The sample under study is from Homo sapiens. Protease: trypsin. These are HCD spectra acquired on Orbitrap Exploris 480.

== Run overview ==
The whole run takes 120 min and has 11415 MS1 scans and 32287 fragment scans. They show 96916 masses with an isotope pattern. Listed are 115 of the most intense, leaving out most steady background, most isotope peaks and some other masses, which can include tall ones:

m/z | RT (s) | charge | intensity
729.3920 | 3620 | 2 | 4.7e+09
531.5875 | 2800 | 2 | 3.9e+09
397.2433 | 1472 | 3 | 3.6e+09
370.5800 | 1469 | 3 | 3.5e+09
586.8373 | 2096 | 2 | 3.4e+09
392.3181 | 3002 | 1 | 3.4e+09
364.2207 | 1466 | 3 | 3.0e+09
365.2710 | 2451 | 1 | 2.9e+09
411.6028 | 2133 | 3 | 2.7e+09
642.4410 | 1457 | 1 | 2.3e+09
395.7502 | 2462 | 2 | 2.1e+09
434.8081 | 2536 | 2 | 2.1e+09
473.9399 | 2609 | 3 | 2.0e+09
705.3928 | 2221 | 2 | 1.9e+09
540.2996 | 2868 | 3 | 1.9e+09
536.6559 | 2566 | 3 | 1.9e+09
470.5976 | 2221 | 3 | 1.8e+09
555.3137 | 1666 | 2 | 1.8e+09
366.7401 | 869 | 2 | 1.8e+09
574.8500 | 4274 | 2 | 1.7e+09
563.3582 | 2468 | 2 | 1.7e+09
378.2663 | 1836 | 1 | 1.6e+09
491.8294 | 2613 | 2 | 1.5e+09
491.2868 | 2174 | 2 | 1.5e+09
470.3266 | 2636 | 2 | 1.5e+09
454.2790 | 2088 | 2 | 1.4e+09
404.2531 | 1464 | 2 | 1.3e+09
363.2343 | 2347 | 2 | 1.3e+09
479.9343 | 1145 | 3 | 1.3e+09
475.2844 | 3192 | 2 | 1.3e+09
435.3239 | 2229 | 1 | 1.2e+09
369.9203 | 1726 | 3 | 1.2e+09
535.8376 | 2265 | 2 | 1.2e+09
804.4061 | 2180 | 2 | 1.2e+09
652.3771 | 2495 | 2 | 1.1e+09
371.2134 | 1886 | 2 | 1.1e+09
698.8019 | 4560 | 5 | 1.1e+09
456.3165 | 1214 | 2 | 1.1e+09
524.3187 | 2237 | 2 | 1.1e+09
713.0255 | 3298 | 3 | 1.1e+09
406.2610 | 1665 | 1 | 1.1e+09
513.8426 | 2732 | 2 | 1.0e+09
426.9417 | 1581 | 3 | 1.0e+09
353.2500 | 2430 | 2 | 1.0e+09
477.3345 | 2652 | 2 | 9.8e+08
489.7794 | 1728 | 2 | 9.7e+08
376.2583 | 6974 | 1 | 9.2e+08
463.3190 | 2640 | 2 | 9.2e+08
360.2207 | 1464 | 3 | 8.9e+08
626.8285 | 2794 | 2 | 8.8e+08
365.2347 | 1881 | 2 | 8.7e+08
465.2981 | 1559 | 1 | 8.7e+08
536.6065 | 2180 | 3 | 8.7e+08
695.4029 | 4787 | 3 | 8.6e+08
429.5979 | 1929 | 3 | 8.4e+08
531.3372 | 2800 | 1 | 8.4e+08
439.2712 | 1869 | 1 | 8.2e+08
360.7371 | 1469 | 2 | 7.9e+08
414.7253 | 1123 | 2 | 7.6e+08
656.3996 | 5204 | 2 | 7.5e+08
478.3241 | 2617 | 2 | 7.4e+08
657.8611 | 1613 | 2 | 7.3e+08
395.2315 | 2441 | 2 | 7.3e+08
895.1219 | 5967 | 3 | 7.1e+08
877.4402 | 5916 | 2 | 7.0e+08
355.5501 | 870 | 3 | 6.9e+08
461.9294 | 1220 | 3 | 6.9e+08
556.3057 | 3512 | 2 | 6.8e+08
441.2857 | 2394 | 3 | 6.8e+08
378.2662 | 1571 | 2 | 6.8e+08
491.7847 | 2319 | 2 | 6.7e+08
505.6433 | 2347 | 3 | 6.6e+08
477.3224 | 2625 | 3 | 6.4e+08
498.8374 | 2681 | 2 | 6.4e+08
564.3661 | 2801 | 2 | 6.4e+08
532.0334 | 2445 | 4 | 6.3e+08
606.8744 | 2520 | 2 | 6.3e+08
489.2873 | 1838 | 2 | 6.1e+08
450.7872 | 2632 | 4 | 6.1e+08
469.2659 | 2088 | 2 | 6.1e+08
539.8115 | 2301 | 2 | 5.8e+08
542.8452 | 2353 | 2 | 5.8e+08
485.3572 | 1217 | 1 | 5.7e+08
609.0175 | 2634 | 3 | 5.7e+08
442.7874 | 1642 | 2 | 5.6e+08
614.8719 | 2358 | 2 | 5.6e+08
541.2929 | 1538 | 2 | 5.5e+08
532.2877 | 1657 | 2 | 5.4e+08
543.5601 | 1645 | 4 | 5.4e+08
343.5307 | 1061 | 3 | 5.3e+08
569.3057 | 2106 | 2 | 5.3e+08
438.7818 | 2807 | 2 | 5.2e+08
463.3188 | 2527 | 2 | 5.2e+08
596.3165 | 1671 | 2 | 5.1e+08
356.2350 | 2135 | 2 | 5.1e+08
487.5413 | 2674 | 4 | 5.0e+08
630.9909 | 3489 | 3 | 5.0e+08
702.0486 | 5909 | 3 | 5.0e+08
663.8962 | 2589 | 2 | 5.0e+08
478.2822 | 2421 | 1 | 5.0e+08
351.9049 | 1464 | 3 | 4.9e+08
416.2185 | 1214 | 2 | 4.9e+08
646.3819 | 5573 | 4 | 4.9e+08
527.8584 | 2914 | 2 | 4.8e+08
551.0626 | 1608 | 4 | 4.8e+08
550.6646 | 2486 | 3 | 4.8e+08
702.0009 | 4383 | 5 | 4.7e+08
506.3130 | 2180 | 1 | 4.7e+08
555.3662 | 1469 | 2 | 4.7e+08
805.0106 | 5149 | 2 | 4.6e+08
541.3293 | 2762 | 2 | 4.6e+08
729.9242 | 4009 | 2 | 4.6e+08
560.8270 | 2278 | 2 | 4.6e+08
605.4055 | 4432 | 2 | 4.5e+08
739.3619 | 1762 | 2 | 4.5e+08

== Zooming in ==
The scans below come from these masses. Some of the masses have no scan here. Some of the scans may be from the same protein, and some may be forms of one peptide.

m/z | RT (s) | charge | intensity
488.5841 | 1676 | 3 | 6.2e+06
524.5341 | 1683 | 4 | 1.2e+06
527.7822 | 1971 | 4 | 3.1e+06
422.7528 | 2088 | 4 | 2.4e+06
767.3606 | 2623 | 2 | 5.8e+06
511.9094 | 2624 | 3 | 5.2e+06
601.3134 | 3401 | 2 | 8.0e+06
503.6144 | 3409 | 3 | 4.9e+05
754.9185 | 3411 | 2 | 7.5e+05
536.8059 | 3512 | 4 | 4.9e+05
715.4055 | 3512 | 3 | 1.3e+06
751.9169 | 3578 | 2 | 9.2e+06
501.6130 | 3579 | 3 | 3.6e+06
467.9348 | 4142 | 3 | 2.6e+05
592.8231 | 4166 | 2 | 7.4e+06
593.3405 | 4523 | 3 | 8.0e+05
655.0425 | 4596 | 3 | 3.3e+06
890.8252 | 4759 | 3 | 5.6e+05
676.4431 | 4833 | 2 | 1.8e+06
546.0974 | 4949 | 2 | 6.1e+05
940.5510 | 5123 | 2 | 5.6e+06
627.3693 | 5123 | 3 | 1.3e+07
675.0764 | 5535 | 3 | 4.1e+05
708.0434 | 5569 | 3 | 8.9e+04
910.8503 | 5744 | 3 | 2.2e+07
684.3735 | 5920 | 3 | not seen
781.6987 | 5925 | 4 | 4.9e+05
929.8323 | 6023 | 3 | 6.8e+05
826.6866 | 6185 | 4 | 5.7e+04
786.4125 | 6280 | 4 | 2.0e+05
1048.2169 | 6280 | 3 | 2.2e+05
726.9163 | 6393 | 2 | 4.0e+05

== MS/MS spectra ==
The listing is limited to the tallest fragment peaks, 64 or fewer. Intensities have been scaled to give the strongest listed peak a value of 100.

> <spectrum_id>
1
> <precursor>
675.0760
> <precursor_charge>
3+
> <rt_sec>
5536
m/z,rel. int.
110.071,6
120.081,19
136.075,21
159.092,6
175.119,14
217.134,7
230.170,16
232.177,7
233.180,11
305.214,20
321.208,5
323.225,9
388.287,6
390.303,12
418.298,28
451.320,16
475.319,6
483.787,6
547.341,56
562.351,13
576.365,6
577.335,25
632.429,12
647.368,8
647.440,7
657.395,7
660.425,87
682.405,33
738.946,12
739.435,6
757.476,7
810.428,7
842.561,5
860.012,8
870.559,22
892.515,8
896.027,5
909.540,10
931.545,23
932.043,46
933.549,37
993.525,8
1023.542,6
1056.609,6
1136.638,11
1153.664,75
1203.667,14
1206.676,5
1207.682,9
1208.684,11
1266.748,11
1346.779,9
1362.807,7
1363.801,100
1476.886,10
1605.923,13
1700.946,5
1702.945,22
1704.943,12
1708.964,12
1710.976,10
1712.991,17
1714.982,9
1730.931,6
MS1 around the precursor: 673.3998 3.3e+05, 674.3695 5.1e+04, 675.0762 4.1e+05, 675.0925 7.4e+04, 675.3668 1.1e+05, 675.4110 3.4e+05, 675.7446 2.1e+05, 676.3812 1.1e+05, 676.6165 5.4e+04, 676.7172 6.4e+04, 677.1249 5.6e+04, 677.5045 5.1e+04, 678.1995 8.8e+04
Candidates, best first: unknown

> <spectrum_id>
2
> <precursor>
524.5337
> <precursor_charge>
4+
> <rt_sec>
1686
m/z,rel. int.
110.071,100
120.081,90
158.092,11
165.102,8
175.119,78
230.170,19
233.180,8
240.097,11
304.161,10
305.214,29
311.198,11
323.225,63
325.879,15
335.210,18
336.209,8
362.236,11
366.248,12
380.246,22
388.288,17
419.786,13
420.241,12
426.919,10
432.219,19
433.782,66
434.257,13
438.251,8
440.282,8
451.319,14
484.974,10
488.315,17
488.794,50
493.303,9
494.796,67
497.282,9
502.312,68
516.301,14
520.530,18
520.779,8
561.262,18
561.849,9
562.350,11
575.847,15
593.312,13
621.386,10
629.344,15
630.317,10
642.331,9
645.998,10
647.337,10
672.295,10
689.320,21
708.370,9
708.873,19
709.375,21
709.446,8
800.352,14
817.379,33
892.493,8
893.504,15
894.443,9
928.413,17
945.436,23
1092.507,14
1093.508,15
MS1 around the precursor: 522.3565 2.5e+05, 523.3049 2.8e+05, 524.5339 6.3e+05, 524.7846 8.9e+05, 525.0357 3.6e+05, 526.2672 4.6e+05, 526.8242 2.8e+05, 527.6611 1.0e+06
Candidates, best first:
  (tmtpro)-EK(tmtpro)HFQQQEQER - high, 99%
Ions assigned:
immonium H 110.071
immonium F 120.081
y1-NH3 158.092
y1 175.119
y2 304.161
whole tag 305.214
b3^3 335.210
b5^3 426.919
y3 432.219
b2^2 433.782
b1 434.257
b3-H2O^2 493.303
b3^2 502.312
y4 561.262
b4^2 575.847
y5-NH3 672.295
y5 689.320
y6-NH3 800.352
y6 817.379
y7-NH3 928.413
y7 945.436
y8 1092.507
y8+i 1093.508

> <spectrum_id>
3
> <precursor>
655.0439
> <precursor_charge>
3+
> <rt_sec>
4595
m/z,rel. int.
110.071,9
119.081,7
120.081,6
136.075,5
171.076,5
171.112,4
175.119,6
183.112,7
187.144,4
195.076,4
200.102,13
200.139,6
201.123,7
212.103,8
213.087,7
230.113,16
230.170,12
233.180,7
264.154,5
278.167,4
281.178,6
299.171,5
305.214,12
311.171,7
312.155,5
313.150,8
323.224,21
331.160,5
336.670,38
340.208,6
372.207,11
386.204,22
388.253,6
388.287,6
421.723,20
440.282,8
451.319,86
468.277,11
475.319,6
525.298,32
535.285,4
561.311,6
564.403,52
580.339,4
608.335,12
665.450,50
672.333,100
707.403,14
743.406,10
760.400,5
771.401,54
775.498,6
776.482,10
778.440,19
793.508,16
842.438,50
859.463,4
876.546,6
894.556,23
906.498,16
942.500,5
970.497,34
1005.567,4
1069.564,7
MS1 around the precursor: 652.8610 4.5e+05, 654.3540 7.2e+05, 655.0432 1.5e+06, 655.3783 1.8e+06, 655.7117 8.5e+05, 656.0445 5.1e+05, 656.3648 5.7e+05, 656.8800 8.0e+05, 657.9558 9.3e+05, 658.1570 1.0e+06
Candidates, best first:
  (tmtpro)-YGM(ox)VAQVTQTLK(tmtpro) - high, 99%
Ions assigned:
immonium Y 136.075
int(VA) 171.112
int(VT-H2O) 183.112
int(AQ) 200.102
int(VT) 201.123
int(TQ-H2O) 212.103
int(TQ) 230.113
int(VAQ) 299.171
whole tag 305.214
int(TQT-H2O) 313.150
int(TQT) 331.160
y4-H2O^2 388.253
a1 440.282
y1 451.319
b1 468.277
b2 525.298
y2 564.403
b3-CH4SO 608.335
y3 665.450
b3 672.333
b4-CH4SO 707.403
a4 743.406
b4 771.401
y4-H2O 775.498
y4-NH3 776.482
b5-CH4SO 778.440
y4 793.508
b5 842.438
y5-H2O 876.546
y5 894.556
b6-CH4SO 906.498
a6 942.500
b6 970.497
b7-CH4SO 1005.567
b7 1069.564

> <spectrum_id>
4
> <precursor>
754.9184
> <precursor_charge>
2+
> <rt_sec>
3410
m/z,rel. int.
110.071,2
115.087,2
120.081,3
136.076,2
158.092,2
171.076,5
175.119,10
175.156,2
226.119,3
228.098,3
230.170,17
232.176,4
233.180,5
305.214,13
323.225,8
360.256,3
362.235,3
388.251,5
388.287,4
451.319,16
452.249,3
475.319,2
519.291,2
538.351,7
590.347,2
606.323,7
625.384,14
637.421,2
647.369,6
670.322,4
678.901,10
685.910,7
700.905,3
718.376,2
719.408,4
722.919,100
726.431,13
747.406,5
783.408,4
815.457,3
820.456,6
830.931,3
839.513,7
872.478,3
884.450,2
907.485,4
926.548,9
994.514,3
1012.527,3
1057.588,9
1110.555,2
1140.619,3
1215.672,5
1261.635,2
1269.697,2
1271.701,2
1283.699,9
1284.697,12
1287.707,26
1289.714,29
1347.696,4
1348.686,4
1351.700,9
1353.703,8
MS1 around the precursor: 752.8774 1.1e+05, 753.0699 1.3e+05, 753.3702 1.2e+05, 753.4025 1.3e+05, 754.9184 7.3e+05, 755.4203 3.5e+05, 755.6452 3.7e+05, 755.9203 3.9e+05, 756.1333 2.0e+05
Candidates, best first:
  (tmtpro)-M(ox)MSLTSSK(tmtpro) - high, 99%
Ions assigned:
whole tag 305.214
y1 451.319
b1 452.249
b2-CH4SO 519.291
y2 538.351
b3-CH4SO 606.323
y3 625.384
b3 670.322
b4-CH4SO 719.408
precursor-CH4SO^2 722.919
y4 726.431
b4 783.408
b5-CH4SO 820.456
y5 839.513
b5 884.450
b6-CH4SO 907.485
y6 926.548
b7-CH4SO 994.514
y7 1057.588

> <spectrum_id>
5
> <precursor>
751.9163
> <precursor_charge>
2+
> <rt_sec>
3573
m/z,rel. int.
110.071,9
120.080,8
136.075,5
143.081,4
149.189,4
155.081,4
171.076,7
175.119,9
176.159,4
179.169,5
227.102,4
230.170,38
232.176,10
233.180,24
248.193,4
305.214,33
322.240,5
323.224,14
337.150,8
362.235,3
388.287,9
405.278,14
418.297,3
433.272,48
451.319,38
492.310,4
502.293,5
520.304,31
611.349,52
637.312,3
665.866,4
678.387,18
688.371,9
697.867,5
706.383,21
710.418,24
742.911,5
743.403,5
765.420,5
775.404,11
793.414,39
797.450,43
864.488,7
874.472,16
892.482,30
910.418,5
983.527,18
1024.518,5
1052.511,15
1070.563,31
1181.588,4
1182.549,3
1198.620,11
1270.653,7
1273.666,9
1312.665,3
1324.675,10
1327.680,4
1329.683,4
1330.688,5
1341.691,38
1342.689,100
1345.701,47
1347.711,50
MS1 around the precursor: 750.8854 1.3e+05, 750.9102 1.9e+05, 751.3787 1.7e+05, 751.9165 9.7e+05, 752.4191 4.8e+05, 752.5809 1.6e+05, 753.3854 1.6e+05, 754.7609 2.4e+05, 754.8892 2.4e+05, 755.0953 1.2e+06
Candidates, best first:
  (tmtpro)-QSWSVC(cam)K(tmtpro) - high, 99%
Ions assigned:
whole tag 305.214
a1 405.278
b1 433.272
y1 451.319
a2 492.310
b2-H2O 502.293
b2 520.304
y2 611.349
a3 678.387
b3-H2O 688.371
b3 706.383
y3 710.418
precursor-H2O^2 742.911
precursor-NH3^2 743.403
a4 765.420
b4-H2O 775.404
b4 793.414
y4 797.450
a5 864.488
b5-H2O 874.472
b5 892.482
y5 983.527
a6 1024.518
b6 1052.511
y6 1070.563

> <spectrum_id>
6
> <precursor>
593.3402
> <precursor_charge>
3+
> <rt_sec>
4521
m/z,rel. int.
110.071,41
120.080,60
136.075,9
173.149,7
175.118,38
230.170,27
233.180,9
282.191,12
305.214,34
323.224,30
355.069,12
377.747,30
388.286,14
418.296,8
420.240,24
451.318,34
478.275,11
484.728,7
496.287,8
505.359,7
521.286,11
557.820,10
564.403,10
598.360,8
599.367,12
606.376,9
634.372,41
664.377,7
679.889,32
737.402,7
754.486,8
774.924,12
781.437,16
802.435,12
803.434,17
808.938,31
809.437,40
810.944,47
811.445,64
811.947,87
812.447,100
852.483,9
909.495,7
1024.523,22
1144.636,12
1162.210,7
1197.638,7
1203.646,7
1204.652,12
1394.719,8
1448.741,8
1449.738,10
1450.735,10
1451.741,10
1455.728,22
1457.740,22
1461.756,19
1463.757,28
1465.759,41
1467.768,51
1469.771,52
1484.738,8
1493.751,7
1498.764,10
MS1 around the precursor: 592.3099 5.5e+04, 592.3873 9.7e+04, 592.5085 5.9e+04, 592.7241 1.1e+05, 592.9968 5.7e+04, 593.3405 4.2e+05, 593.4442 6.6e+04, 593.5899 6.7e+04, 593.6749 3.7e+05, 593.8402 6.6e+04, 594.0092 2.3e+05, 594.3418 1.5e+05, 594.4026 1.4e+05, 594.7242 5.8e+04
Candidates, best first:
  (tmtpro)-DTLFQDFK(tmtpro)R - high, 99%
Ions assigned:
immonium F 120.080
y1 175.118
whole tag 305.214
y3^2 377.747
b1 420.240
b2 521.286
a3 606.376
b3 634.372
y8^2 679.889
y3 754.486
b4 781.437
y4-NH3 852.483
b5 909.495
b6 1024.523
y6 1144.636

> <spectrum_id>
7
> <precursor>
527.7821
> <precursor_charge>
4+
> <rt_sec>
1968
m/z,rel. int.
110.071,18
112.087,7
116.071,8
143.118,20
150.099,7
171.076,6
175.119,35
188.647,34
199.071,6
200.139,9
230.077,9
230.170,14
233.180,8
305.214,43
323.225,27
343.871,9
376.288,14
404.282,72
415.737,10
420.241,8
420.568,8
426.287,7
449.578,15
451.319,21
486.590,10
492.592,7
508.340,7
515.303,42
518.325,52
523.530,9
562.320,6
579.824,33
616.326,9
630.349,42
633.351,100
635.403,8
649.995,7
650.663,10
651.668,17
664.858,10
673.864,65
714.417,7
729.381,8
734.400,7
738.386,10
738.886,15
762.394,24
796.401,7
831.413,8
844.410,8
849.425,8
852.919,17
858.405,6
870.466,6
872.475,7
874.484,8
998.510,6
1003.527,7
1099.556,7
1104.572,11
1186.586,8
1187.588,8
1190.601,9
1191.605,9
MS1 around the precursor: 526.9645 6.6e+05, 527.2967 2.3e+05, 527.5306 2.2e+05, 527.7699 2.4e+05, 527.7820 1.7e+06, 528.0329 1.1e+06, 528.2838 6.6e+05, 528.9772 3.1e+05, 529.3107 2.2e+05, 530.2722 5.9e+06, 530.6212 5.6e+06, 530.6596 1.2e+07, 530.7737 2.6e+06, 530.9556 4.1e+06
Candidates, best first:
  (tmtpro)-VNDESTE(me)GK(tmtpro)TSYR - medium, 65%
Ions assigned:
immonium R-NH3 112.087
y1 175.119
int(ND) 230.077
whole tag 305.214
a1 376.288
b1 404.282
y8^3 420.568
y9^3 449.578
y10^3 492.592
b2 518.325
precursor-NH3^4 523.530
y7^2 579.824
b3-NH3 616.326
y8^2 630.349
b3 633.351
y9-H2O^2 664.858
y9^2 673.864
y10-H2O^2 729.381
a4 734.400
y10^2 738.386
y10^2+i 738.886
b4 762.394
b5-H2O 831.413
y12-NH3^2 844.410
b5 849.425
y12^2 852.919

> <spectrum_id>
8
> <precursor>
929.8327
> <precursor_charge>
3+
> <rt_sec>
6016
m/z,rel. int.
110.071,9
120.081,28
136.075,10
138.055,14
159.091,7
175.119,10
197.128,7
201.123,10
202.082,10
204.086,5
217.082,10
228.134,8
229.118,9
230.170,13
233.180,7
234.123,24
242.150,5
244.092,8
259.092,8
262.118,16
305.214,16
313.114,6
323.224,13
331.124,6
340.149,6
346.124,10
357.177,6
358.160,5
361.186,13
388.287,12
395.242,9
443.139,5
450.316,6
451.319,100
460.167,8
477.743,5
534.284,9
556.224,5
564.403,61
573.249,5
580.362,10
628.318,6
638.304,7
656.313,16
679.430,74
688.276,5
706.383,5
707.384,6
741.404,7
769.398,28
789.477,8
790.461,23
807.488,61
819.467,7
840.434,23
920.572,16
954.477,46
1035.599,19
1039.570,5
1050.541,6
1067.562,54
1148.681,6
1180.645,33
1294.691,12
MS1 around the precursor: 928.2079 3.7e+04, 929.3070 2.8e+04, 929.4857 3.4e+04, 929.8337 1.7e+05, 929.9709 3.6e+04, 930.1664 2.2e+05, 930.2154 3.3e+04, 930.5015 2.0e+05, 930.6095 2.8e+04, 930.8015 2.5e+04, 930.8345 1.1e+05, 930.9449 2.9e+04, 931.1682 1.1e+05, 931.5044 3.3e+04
Candidates, best first:
  NFVASHIANILNSEELDIQDLK(tmtpro) - high, 99%
Ions assigned:
immonium H 110.071
immonium F 120.081
int(LD-CO) 201.123
int(NS) 202.082
int(SE) 217.082
int(NI) 228.134
int(LD) 229.118
a2 234.123
int(IQ) 242.150
int(QD) 244.092
int(EE) 259.092
b2 262.118
whole tag 305.214
int(NSE-H2O) 313.114
int(NSE) 331.124
int(ELD-H2O) 340.149
int(SEE) 346.124
int(DIQ) 357.177
int(ELD) 358.160
b3 361.186
y4-H2O^2 395.242
y1 451.319
int(NSEE) 460.167
b9^2 477.743
b10^2 534.284
y2 564.403
a6 628.318
b6-H2O 638.304
b6 656.313
y3 679.430
a7 741.404
b7 769.398
y4-H2O 789.477
y4-NH3 790.461
y4 807.488
b8 840.434
y5 920.572
b9 954.477
y6 1035.599
a10 1039.570
b10-NH3 1050.541
b10 1067.562
y7 1148.681
b11 1180.645
b12 1294.691

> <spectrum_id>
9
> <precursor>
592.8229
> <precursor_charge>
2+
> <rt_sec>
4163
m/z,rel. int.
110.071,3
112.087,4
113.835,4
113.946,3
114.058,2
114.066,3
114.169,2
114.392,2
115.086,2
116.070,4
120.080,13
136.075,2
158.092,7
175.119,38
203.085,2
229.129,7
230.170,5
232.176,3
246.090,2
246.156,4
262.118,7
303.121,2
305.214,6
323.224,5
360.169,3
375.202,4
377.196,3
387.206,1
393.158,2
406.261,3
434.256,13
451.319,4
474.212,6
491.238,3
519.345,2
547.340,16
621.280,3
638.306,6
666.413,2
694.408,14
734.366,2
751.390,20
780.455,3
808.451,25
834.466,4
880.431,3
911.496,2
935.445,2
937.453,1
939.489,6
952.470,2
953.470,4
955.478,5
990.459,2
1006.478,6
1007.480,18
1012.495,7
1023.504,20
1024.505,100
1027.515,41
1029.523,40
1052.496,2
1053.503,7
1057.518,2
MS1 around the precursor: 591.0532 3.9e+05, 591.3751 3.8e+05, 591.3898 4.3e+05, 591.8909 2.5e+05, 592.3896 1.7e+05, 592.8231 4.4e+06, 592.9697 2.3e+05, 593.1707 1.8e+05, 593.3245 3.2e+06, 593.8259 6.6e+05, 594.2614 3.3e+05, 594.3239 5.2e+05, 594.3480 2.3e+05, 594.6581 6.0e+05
Candidates, best first:
  (tmtpro)-EIFNMAR - high, 99%
Ions assigned:
immonium R-NH3 112.087
immonium F 120.080
y1-NH3 158.092
y1 175.119
y2-NH3 229.129
y2 246.156
whole tag 305.214
y3-NH3 360.169
int(IFN) 375.202
y3 377.196
int(FNM) 393.158
a1 406.261
b1 434.256
y4-NH3 474.212
y4 491.238
a2 519.345
b2 547.340
y5-NH3 621.280
y5 638.306
a3 666.413
b3 694.408
y6-NH3 734.366
y6 751.390
a4 780.455
b4 808.451
a5 911.496
b5 939.489

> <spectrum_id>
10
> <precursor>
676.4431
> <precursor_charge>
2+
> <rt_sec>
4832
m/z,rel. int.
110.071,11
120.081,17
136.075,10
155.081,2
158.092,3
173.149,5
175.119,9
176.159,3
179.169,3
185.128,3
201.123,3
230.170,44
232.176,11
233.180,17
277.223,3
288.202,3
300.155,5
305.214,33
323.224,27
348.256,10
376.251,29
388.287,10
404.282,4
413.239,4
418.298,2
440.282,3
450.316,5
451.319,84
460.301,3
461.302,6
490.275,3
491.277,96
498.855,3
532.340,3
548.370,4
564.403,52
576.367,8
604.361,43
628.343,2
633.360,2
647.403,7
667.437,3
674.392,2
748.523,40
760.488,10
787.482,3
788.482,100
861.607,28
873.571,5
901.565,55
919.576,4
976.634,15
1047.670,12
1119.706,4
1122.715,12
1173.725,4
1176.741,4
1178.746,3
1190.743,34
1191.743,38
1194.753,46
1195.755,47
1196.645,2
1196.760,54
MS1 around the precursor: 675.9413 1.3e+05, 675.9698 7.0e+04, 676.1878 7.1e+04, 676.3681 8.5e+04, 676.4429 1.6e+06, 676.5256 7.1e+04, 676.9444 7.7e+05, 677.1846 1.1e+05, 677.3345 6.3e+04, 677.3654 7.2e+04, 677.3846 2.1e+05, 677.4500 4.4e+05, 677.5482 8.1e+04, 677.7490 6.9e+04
Candidates, best first:
  (tmtpro)-ADIALIK(tmtpro) - medium, 65%
  (tmtpro)-ADIALLK(tmtpro) - very low, 15%
Ions assigned for the leading candidate:
int(IA) 185.128
int(DIA) 300.155
whole tag 305.214
a1 348.256
b1 376.251
int(DIAL) 413.239
y1 451.319
b2 491.277
y2 564.403
a3 576.367
b3 604.361
precursor-H2O^2 667.437
y4 748.523
a5 760.488
b5 788.482
y5 861.607
a6 873.571
b6 901.565
y6 976.634

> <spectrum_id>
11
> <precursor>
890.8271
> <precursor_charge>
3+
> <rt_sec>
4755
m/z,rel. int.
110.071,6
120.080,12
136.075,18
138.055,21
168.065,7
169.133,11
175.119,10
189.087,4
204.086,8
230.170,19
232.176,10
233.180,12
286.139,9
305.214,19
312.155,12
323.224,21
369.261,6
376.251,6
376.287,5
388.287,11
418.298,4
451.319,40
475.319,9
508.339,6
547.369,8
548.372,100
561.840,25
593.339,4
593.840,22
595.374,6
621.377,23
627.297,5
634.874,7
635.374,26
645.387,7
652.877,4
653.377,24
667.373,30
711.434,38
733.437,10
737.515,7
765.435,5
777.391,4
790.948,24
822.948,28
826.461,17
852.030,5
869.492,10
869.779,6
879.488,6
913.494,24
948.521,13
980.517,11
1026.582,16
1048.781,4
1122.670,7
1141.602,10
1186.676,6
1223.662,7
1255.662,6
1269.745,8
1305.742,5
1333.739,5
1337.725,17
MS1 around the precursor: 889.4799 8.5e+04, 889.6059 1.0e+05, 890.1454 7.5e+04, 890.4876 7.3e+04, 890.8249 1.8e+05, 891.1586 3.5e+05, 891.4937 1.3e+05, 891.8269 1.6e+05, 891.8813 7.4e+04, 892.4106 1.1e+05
Candidates, best first:
  (tmtpro)-K(tmtpro)M(ox)TSNFPVDLSDYPK(tmtpro) - high, 99%
Ions assigned:
immonium F 120.080
immonium Y 136.075
int(TS) 189.087
whole tag 305.214
int(PVD) 312.155
b1^2 369.261
y1 451.319
y2 548.372
b5^2 593.840
int(PVDLSD) 627.297
b6^2 667.373
y3 711.434
b1 737.515
b8^2 765.435
b9^2 822.948
y4 826.461
precursor-CH4SO^3 869.492
b10^2 879.488
y5 913.494
b12^2 980.517
y6 1026.582
b5-CH4SO 1122.670
y7 1141.602
b5 1186.676
b6-CH4SO 1269.745
a6 1305.742
b6 1333.739
y9 1337.725

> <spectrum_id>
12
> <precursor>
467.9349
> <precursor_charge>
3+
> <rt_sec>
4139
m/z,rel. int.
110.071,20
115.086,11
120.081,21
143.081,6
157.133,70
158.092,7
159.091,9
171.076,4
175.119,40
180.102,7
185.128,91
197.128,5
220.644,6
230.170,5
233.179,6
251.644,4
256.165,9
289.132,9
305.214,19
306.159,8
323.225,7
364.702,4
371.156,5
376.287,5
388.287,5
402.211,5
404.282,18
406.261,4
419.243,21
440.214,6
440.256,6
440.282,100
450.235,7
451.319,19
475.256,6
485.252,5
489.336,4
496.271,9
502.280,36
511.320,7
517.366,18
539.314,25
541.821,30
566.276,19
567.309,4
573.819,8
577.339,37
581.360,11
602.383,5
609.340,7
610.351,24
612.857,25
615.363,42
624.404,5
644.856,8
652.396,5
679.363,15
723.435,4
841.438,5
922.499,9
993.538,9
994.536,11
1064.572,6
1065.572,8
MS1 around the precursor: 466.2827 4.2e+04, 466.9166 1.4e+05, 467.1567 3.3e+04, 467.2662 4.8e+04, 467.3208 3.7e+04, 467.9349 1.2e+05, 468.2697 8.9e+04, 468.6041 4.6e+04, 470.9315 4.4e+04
Candidates, best first:
  (tmtpro)-LAAYLM(ox)LMR - fairly high, 90%
Ions assigned:
y1-NH3 158.092
y1 175.119
y2-NH3 289.132
whole tag 305.214
y2 306.159
y3 419.243
b2 489.336
y4-CH4SO 502.280
y4 566.276
y5-CH4SO 615.363
y5 679.363
b4 723.435

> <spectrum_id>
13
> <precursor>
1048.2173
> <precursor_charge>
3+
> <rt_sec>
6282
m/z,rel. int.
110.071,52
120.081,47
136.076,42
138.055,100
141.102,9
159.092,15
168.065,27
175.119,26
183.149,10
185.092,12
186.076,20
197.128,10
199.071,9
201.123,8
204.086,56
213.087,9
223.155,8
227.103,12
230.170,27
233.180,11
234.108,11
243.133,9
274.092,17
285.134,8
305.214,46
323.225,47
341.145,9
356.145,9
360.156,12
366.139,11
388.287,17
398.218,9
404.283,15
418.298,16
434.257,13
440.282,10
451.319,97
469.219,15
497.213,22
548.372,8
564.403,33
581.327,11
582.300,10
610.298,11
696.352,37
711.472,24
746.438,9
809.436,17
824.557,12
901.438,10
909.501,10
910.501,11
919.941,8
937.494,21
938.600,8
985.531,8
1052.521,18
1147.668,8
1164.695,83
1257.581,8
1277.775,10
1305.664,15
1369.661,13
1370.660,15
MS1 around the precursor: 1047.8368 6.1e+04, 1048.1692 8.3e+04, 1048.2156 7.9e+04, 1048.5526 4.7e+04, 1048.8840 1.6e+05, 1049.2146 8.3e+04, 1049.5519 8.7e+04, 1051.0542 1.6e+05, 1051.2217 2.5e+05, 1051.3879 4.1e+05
Candidates, best first:
  (tmtpro)-EFN(deam)LQN(deam)M(ox)GLPDFHIPENLFLK(tmtpro) - fairly high, 95%
Ions assigned:
immonium H 110.071
immonium F 120.081
whole tag 305.214
int(PEN) 341.145
int(PDF) 360.156
int(FHI) 398.218
b1 434.257
y1 451.319
int(PDFH) 497.213
y2 564.403
b2 581.327
int(PDFHI) 610.298
b3 696.352
y3 711.472
b4 809.436
y4 824.557
a5 909.501
a5+i 910.501
b5 937.494
y5 938.600
b6 1052.521
y7-NH3 1147.668
y7 1164.695
y8 1277.775
b9-CH4SO 1305.664
b9 1369.661
b9+i 1370.660

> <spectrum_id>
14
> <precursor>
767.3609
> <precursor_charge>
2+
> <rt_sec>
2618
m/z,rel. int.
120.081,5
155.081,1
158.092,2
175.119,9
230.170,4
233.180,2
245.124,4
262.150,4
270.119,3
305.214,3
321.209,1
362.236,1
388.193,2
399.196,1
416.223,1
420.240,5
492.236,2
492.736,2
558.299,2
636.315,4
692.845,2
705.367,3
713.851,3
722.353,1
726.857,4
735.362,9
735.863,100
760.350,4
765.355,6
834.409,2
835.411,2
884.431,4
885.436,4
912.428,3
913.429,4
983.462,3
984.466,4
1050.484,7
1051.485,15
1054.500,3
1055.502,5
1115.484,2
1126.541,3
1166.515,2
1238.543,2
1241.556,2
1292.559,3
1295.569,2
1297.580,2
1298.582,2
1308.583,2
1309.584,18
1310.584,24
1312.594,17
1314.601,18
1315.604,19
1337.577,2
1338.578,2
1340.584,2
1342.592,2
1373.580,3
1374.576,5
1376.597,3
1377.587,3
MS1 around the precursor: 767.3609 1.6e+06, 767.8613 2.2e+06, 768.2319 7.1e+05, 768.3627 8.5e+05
Candidates, best first:
  (tmtpro)-N(deam)SEEFAAAM(ox)SR - fairly high, 90%
Ions assigned:
immonium F 120.081
y1-NH3 158.092
y1 175.119
y2-NH3 245.124
y2 262.150
whole tag 305.214
y4-CH4SO 416.223
b1 420.240
y6-CH4SO 558.299
b3 636.315
y7-CH4SO 705.367
precursor-CH4SO^2 735.362
b4 765.355
y8-CH4SO 834.409
a5 884.431
a5+i 885.436
b5 912.428
b6 983.462
y10-CH4SO 1050.484
b7 1054.500

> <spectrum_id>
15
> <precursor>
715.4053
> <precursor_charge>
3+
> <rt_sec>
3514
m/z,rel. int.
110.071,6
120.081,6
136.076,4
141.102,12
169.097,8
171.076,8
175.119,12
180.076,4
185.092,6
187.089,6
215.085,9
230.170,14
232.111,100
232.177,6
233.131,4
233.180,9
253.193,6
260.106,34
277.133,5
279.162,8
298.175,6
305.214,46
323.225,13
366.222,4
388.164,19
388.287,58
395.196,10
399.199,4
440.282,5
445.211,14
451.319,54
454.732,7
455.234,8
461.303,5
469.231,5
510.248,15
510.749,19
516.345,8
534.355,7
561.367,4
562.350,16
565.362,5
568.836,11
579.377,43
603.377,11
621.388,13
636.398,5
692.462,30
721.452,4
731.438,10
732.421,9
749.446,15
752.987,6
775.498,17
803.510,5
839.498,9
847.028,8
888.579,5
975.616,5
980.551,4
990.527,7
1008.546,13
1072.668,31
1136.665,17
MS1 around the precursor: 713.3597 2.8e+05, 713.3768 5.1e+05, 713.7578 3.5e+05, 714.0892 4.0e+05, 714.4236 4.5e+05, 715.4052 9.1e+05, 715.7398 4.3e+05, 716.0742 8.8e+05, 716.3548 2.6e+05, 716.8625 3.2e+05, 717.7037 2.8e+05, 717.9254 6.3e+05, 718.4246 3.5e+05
Candidates, best first:
  C(cam)VQSTK(tmtpro)PSLM(ox)IQK(tmtpro) - fairly high, 95%
Ions assigned:
int(PS) 185.092
a2 232.111
b2 260.106
int(PSL) 298.175
whole tag 305.214
b3 388.164
int(PSLM(ox)) 445.211
y1 451.319
int(TK(tmtpro)-H2O) 516.345
int(TK(tmtpro)) 534.355
y2-H2O 561.367
y2-NH3 562.350
y7^2 568.836
y2 579.377
int(STK(tmtpro)-H2O) 603.377
int(STK(tmtpro)) 621.388
y3 692.462
int(QSTK(tmtpro)) 749.446
y4-CH4SO 775.498
y4 839.498
y5-CH4SO 888.579
y6-CH4SO 975.616
a6 980.551
b6-H2O 990.527
b6 1008.546
y7-CH4SO 1072.668
y7 1136.665

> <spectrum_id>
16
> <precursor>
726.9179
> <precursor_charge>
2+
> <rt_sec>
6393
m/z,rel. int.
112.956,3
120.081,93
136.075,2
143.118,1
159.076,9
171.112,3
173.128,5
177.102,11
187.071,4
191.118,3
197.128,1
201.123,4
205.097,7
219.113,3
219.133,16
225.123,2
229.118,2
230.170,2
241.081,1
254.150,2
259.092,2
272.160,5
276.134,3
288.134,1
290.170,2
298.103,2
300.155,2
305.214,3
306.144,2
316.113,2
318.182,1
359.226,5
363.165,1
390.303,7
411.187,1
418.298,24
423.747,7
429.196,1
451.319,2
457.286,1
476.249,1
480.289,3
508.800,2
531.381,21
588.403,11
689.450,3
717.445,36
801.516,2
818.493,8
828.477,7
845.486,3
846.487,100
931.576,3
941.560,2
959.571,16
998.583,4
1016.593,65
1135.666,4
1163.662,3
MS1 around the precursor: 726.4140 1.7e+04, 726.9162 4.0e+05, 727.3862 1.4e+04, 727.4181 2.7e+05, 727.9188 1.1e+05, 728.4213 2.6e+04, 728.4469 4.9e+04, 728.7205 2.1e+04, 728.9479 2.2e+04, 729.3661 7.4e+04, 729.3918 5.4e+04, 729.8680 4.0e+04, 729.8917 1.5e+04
Candidates, best first:
  (tmtpro)-ILGEELGFASL - high, 99%
Ions assigned:
immonium F 120.081
int(LG-CO) 143.118
int(AS) 159.076
int(LG) 171.112
int(GF-CO) 177.102
int(GE) 187.071
int(FA-CO) 191.118
y2-H2O 201.123
int(GF) 205.097
int(FA) 219.113
y2 219.133
int(EE-H2O) 241.081
int(EE) 259.092
y3-H2O 272.160
int(GFA) 276.134
int(FAS-H2O) 288.134
y3 290.170
int(GEE-H2O) 298.103
int(LGE) 300.155
whole tag 305.214
int(FAS) 306.144
int(GEE) 316.113
int(LGF) 318.182
int(GFAS) 363.165
a1 390.303
b1 418.298
int(LGEE) 429.196
y5-H2O 476.249
b2 531.381
b3 588.403
a4 689.450
b4 717.445
a5 818.493
b5-H2O 828.477
b5 846.487
a6 931.576
b6-H2O 941.560
b6 959.571
b7-H2O 998.583
b7 1016.593
a8 1135.666
b8 1163.662

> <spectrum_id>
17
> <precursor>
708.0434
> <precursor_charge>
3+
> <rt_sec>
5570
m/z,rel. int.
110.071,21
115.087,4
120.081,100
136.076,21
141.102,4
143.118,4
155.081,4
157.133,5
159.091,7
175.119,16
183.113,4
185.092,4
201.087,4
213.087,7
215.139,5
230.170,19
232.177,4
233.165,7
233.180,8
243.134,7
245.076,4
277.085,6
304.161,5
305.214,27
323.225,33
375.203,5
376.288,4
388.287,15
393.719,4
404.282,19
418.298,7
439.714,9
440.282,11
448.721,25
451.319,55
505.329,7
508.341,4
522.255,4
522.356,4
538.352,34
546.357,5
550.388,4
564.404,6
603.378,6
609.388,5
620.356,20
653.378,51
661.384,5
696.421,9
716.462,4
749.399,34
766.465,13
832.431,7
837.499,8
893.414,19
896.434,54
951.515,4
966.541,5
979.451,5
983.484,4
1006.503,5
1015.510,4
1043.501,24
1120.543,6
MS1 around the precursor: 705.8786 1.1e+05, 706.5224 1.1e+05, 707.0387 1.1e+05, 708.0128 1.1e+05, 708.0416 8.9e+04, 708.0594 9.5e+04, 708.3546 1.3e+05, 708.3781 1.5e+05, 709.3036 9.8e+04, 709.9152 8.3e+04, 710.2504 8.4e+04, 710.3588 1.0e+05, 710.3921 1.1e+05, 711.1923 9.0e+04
Candidates, best first:
  (tmtpro)-VTDEM(ox)FLEALN(deam)SK(tmtpro) - high, 99%
Ions assigned:
immonium F 120.081
int(EA) 201.087
int(LE-CO) 215.139
int(LE) 243.134
int(DE) 245.076
int(EM(ox)) 277.085
whole tag 305.214
a1 376.288
b1 404.282
y1 451.319
b2 505.329
y2 538.352
b3 620.356
y3 653.378
b4 749.399
y4 766.465
b5-CH4SO 832.431
y5 837.499
b5 896.434
y6 966.541
a6 1015.510
b6 1043.501

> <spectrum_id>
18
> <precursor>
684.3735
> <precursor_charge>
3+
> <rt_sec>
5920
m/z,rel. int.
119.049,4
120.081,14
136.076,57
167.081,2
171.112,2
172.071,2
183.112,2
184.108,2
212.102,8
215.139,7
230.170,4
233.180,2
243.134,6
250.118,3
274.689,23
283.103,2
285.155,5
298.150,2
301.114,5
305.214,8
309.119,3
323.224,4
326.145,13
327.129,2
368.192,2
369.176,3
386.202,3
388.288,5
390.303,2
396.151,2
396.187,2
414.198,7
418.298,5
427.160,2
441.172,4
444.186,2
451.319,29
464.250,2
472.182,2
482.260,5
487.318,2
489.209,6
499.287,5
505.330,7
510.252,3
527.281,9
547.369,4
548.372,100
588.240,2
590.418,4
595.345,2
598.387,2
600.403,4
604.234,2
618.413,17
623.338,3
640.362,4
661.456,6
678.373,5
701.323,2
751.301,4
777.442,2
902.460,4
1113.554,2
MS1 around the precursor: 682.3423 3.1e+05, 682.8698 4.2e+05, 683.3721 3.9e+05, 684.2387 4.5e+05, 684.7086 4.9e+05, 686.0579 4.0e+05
Candidates, best first:
  IEGNLIFDPNNYLPK(tmtpro) - high, 99%
Ions assigned:
immonium F 120.081
immonium Y 136.076
int(GN) 172.071
int(PN-CO) 184.108
int(PN) 212.102
a2 215.139
b2 243.134
y2^2 274.689
int(EGN-H2O) 283.103
int(GNL) 285.155
int(EGN) 301.114
whole tag 305.214
int(PNN) 326.145
int(DPN) 327.129
a4 386.202
b4-H2O 396.187
b4 414.198
int(DPNN) 441.172
y1 451.319
int(PNNY) 489.209
a5 499.287
b5-NH3 510.252
b5 527.281
y2 548.372
b6-NH3 623.338
b6 640.362
y3 661.456
precursor-H2O^3 678.373
b8 902.460
b10 1113.554

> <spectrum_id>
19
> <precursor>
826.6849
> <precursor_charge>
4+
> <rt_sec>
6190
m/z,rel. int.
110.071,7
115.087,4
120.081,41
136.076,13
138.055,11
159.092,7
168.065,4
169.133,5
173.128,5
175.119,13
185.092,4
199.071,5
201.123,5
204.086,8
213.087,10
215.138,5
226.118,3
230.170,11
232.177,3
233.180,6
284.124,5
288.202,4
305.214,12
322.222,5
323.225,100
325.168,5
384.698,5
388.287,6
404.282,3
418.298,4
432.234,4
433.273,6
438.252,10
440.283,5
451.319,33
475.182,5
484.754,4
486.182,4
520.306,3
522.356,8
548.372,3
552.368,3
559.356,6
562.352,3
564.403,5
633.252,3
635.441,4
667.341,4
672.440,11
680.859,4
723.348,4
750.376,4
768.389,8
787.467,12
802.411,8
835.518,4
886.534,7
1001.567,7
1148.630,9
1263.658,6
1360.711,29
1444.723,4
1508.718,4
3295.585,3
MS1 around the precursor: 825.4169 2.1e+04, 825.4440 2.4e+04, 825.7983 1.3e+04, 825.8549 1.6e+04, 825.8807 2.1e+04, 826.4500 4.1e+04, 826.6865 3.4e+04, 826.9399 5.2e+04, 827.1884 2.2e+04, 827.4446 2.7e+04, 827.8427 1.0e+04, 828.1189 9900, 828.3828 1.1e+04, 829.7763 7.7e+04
Candidates, best first:
  (tmtpro)-YNRQSMTLSSEVQIPDFDVDLGTILR via the M+2 peak - fairly high, 90%
Ions assigned:
immonium F 120.081
immonium Y 136.076
y1 175.119
y2 288.202
whole tag 305.214
a1 440.283
int(PDFD) 475.182
y5 559.356
y6 672.440
y12^2 680.859
y7 787.467
y8 886.534
y9 1001.567
y10 1148.630
y11 1263.658
y12 1360.711

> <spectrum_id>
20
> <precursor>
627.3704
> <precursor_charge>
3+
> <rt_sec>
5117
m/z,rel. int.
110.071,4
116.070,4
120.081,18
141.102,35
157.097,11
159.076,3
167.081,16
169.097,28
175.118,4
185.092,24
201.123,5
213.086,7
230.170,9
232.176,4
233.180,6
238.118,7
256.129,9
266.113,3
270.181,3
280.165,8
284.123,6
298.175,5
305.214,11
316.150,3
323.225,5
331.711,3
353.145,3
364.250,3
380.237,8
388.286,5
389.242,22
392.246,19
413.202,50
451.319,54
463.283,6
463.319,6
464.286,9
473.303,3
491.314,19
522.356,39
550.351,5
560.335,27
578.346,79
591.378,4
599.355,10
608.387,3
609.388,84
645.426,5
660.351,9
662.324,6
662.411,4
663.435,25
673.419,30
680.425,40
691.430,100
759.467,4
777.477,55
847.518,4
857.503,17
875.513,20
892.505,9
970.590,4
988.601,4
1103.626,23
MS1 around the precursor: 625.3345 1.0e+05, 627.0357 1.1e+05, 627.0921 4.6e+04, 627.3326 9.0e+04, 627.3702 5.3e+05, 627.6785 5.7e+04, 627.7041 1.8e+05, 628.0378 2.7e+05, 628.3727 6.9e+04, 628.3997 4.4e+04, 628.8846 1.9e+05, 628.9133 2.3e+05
Candidates, best first:
  (tmtpro)-SVSLPSLDPASAK(tmtpro) - high, 99%
Ions assigned:
int(PA-CO) 141.102
int(PS-CO) 157.097
int(AS) 159.076
int(PS-H2O) 167.081
int(PA) 169.097
int(PS) 185.092
int(SL) 201.123
int(DP) 213.086
int(PAS-H2O) 238.118
int(PAS) 256.129
int(SLP-H2O) 280.165
int(DPA) 284.123
int(SLP) 298.175
whole tag 305.214
int(SLD) 316.150
y4-H2O^2 331.711
a1 364.250
y5-H2O^2 380.237
y5^2 389.242
b1 392.246
int(PSLD) 413.202
y1 451.319
a2 463.319
b2-H2O 473.303
b2 491.314
y2 522.356
a3 550.351
b3-H2O 560.335
b3 578.346
y3-H2O 591.378
y3 609.388
y4-H2O 662.411
a4 663.435
b4-H2O 673.419
y4 680.425
b4 691.430
y5-H2O 759.467
y5 777.477
a6 847.518
b6-H2O 857.503
b6 875.513
y6 892.505
b7-H2O 970.590
b7 988.601
b8 1103.626

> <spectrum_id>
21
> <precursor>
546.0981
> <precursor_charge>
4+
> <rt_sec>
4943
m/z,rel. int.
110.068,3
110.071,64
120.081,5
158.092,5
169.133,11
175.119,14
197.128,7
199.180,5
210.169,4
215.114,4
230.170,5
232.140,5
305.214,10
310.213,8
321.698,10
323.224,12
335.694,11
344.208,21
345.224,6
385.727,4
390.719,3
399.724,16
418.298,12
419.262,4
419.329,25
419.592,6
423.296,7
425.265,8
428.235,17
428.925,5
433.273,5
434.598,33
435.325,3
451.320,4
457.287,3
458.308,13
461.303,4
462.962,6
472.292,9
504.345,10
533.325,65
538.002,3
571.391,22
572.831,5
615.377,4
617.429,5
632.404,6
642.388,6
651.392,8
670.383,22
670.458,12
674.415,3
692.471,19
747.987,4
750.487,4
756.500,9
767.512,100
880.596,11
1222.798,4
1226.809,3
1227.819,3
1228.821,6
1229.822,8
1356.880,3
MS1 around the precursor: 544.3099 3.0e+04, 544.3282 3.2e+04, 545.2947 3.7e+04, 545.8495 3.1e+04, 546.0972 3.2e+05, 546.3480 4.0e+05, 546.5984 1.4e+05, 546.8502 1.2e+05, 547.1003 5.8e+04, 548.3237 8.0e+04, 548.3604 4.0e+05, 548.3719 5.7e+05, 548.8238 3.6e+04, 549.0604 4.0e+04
Candidates, best first: not identified

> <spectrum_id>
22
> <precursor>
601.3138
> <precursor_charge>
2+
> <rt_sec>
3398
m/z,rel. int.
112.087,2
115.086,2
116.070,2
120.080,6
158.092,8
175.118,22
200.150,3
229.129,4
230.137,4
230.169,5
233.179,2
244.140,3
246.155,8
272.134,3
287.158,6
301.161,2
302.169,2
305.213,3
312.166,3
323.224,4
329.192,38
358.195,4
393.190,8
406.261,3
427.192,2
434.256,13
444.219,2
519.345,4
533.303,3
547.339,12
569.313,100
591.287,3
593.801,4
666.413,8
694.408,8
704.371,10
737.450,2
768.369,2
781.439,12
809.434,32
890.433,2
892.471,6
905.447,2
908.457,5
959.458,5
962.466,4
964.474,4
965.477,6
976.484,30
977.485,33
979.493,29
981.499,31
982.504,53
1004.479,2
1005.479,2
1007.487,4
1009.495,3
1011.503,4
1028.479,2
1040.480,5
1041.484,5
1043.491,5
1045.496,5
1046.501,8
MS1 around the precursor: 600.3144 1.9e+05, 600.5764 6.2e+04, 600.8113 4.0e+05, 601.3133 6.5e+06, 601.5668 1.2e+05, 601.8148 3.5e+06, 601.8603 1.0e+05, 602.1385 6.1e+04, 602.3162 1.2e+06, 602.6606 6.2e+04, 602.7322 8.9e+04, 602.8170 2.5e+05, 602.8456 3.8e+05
Against scan 9, this peptide measures about 16.98 Da heavier. The peaks in common include that scan's b1, b2, b3, y1 and y2. Moved by the same mass: that scan's y6 to 768.369.
Candidates, best first:
  (tmtpro)-EIFN(deam)M(ox)AR - high, 99%
Ions assigned:
immonium R-NH3 112.087
immonium F 120.080
y1-NH3 158.092
y1 175.118
y2-NH3 229.129
y2 246.155
whole tag 305.213
y3-CH4SO 329.192
y3 393.190
a1 406.261
b1 434.256
y4-CH4SO 444.219
a2 519.345
b2 547.339
precursor-CH4SO^2 569.313
y5-CH4SO 591.287
a3 666.413
b3 694.408
y6-CH4SO 704.371
y6 768.369
a4 781.439
b4 809.434
b5-CH4SO 892.471
b6-H2O 1009.495

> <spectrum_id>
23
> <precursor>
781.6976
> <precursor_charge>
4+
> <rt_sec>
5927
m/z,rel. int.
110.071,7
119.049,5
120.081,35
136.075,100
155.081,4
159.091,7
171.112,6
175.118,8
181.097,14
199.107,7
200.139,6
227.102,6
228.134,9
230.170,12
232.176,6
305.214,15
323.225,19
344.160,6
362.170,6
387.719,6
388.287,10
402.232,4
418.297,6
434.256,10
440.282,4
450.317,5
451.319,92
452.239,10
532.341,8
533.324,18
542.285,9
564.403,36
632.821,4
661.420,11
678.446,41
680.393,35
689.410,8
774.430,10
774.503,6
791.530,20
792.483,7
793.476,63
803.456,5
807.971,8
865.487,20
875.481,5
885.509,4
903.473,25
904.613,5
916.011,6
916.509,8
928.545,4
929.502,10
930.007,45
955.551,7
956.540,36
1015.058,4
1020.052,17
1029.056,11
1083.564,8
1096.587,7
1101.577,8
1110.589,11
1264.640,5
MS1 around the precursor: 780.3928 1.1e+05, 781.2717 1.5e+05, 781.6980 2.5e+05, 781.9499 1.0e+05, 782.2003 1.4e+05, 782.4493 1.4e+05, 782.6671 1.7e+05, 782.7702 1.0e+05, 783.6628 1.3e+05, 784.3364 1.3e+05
Candidates, best first:
  (tmtpro)-Q(deam)VFLYPEK(tmtpro)DEPTYILNIK(tmtpro) - high, 99%
Ions assigned:
immonium F 120.081
immonium Y 136.075
int(PT-CO) 171.112
int(PT-H2O) 181.097
int(PT) 199.107
int(LN-CO) 200.139
int(PE) 227.102
int(LN) 228.134
whole tag 305.214
int(PTY-H2O) 344.160
int(PTY) 362.170
b1 434.256
y1 451.319
b2 533.324
y2 564.403
y3-NH3 661.420
y3 678.446
b3 680.393
int(PEK(tmtpro)D) 774.430
y4-NH3 774.503
y4 791.530
b4 793.476
b8^2 807.971
b9^2 865.487
int(PEK(tmtpro)DE) 903.473
y5 904.613
a5 928.545
b10^2 930.007
b5 956.540
b12-H2O^2 1020.052
b12^2 1029.056
b13-H2O^2 1101.577
b13^2 1110.589

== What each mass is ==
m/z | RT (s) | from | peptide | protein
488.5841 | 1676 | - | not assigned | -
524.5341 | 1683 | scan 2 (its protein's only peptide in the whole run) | (tmtpro)-EK(tmtpro)HFQQQEQER | MAP7D1 (rests on one peptide)
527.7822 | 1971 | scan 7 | (tmtpro)-VNDESTE(me)GK(tmtpro)TSYR (uncertain) | APOB, if the peptide is right
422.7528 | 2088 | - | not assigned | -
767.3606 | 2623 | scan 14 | (tmtpro)-N(deam)SEEFAAAM(ox)SR | APOB
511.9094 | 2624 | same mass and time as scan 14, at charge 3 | (tmtpro)-N(deam)SEEFAAAM(ox)SR | APOB
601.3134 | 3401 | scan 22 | (tmtpro)-EIFN(deam)M(ox)AR | APOB
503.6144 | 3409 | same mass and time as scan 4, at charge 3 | (tmtpro)-M(ox)MSLTSSK(tmtpro) | HTRA1
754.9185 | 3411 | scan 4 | (tmtpro)-M(ox)MSLTSSK(tmtpro) | HTRA1
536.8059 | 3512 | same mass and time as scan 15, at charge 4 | C(cam)VQSTK(tmtpro)PSLM(ox)IQK(tmtpro) | APOB
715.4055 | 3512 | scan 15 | C(cam)VQSTK(tmtpro)PSLM(ox)IQK(tmtpro) | APOB
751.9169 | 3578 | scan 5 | (tmtpro)-QSWSVC(cam)K(tmtpro) | APOB
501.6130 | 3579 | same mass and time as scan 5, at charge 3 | (tmtpro)-QSWSVC(cam)K(tmtpro) | APOB
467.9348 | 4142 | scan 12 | (tmtpro)-LAAYLM(ox)LMR | APOB
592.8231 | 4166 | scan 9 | (tmtpro)-EIFNMAR | APOB
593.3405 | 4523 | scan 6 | (tmtpro)-DTLFQDFK(tmtpro)R | MYO1D
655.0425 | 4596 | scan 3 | (tmtpro)-YGM(ox)VAQVTQTLK(tmtpro) | APOB
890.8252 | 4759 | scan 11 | (tmtpro)-K(tmtpro)M(ox)TSNFPVDLSDYPK(tmtpro) | APOB
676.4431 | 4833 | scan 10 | (tmtpro)-ADIALIK(tmtpro) (I or L uncertain) | HTRA1 (or a close relative)
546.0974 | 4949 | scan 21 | not assigned | -
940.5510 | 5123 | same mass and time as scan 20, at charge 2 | (tmtpro)-SVSLPSLDPASAK(tmtpro) | APOB
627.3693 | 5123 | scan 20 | (tmtpro)-SVSLPSLDPASAK(tmtpro) | APOB
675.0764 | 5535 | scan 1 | not assigned | -
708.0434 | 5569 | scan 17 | (tmtpro)-VTDEM(ox)FLEALN(deam)SK(tmtpro) | MYO1D
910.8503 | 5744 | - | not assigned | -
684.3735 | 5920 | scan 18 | IEGNLIFDPNNYLPK(tmtpro) | APOB
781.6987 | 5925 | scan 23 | (tmtpro)-Q(deam)VFLYPEK(tmtpro)DEPTYILNIK(tmtpro) | APOB
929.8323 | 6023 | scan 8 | NFVASHIANILNSEELDIQDLK(tmtpro) | APOB
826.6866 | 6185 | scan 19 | (tmtpro)-YNRQSMTLSSEVQIPDFDVDLGTILR via the M+2 peak | APOB
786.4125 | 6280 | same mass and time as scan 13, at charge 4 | (tmtpro)-EFN(deam)LQN(deam)M(ox)GLPDFHIPENLFLK(tmtpro) | APOB
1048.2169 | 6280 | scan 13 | (tmtpro)-EFN(deam)LQN(deam)M(ox)GLPDFHIPENLFLK(tmtpro) | APOB
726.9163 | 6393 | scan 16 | (tmtpro)-ILGEELGFASL | APOB

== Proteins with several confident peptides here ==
- Scans 3, 5, 8, 9, 11, 12, 13, 14, 15, 16, 18, 19, 20, 22 and 23: 14 peptides of Apolipoprotein B-100 (APOB, P04114). These scans cover residues 118-128, 140-157, 276-287, 428-434, 513-525, 559-567, 591-612, 642-669, 779-789, 961-967, 1053-1078, 1188-1202 and 1260-1280 of its 4563 residues. Scan 7 may belong here too.
- Scans 4 and 10: 2 peptides of Serine protease HTRA1 (HTRA1, Q92743). These scans cover residues 249-255 and 387-394 of its 480 residues. 1 of the peptides could also come from a close relative.
- Scans 6 and 17: 2 peptides of Unconventional myosin-Id (MYO1D, O94832). These scans cover residues 466-478 and 525-533 of its 1006 residues.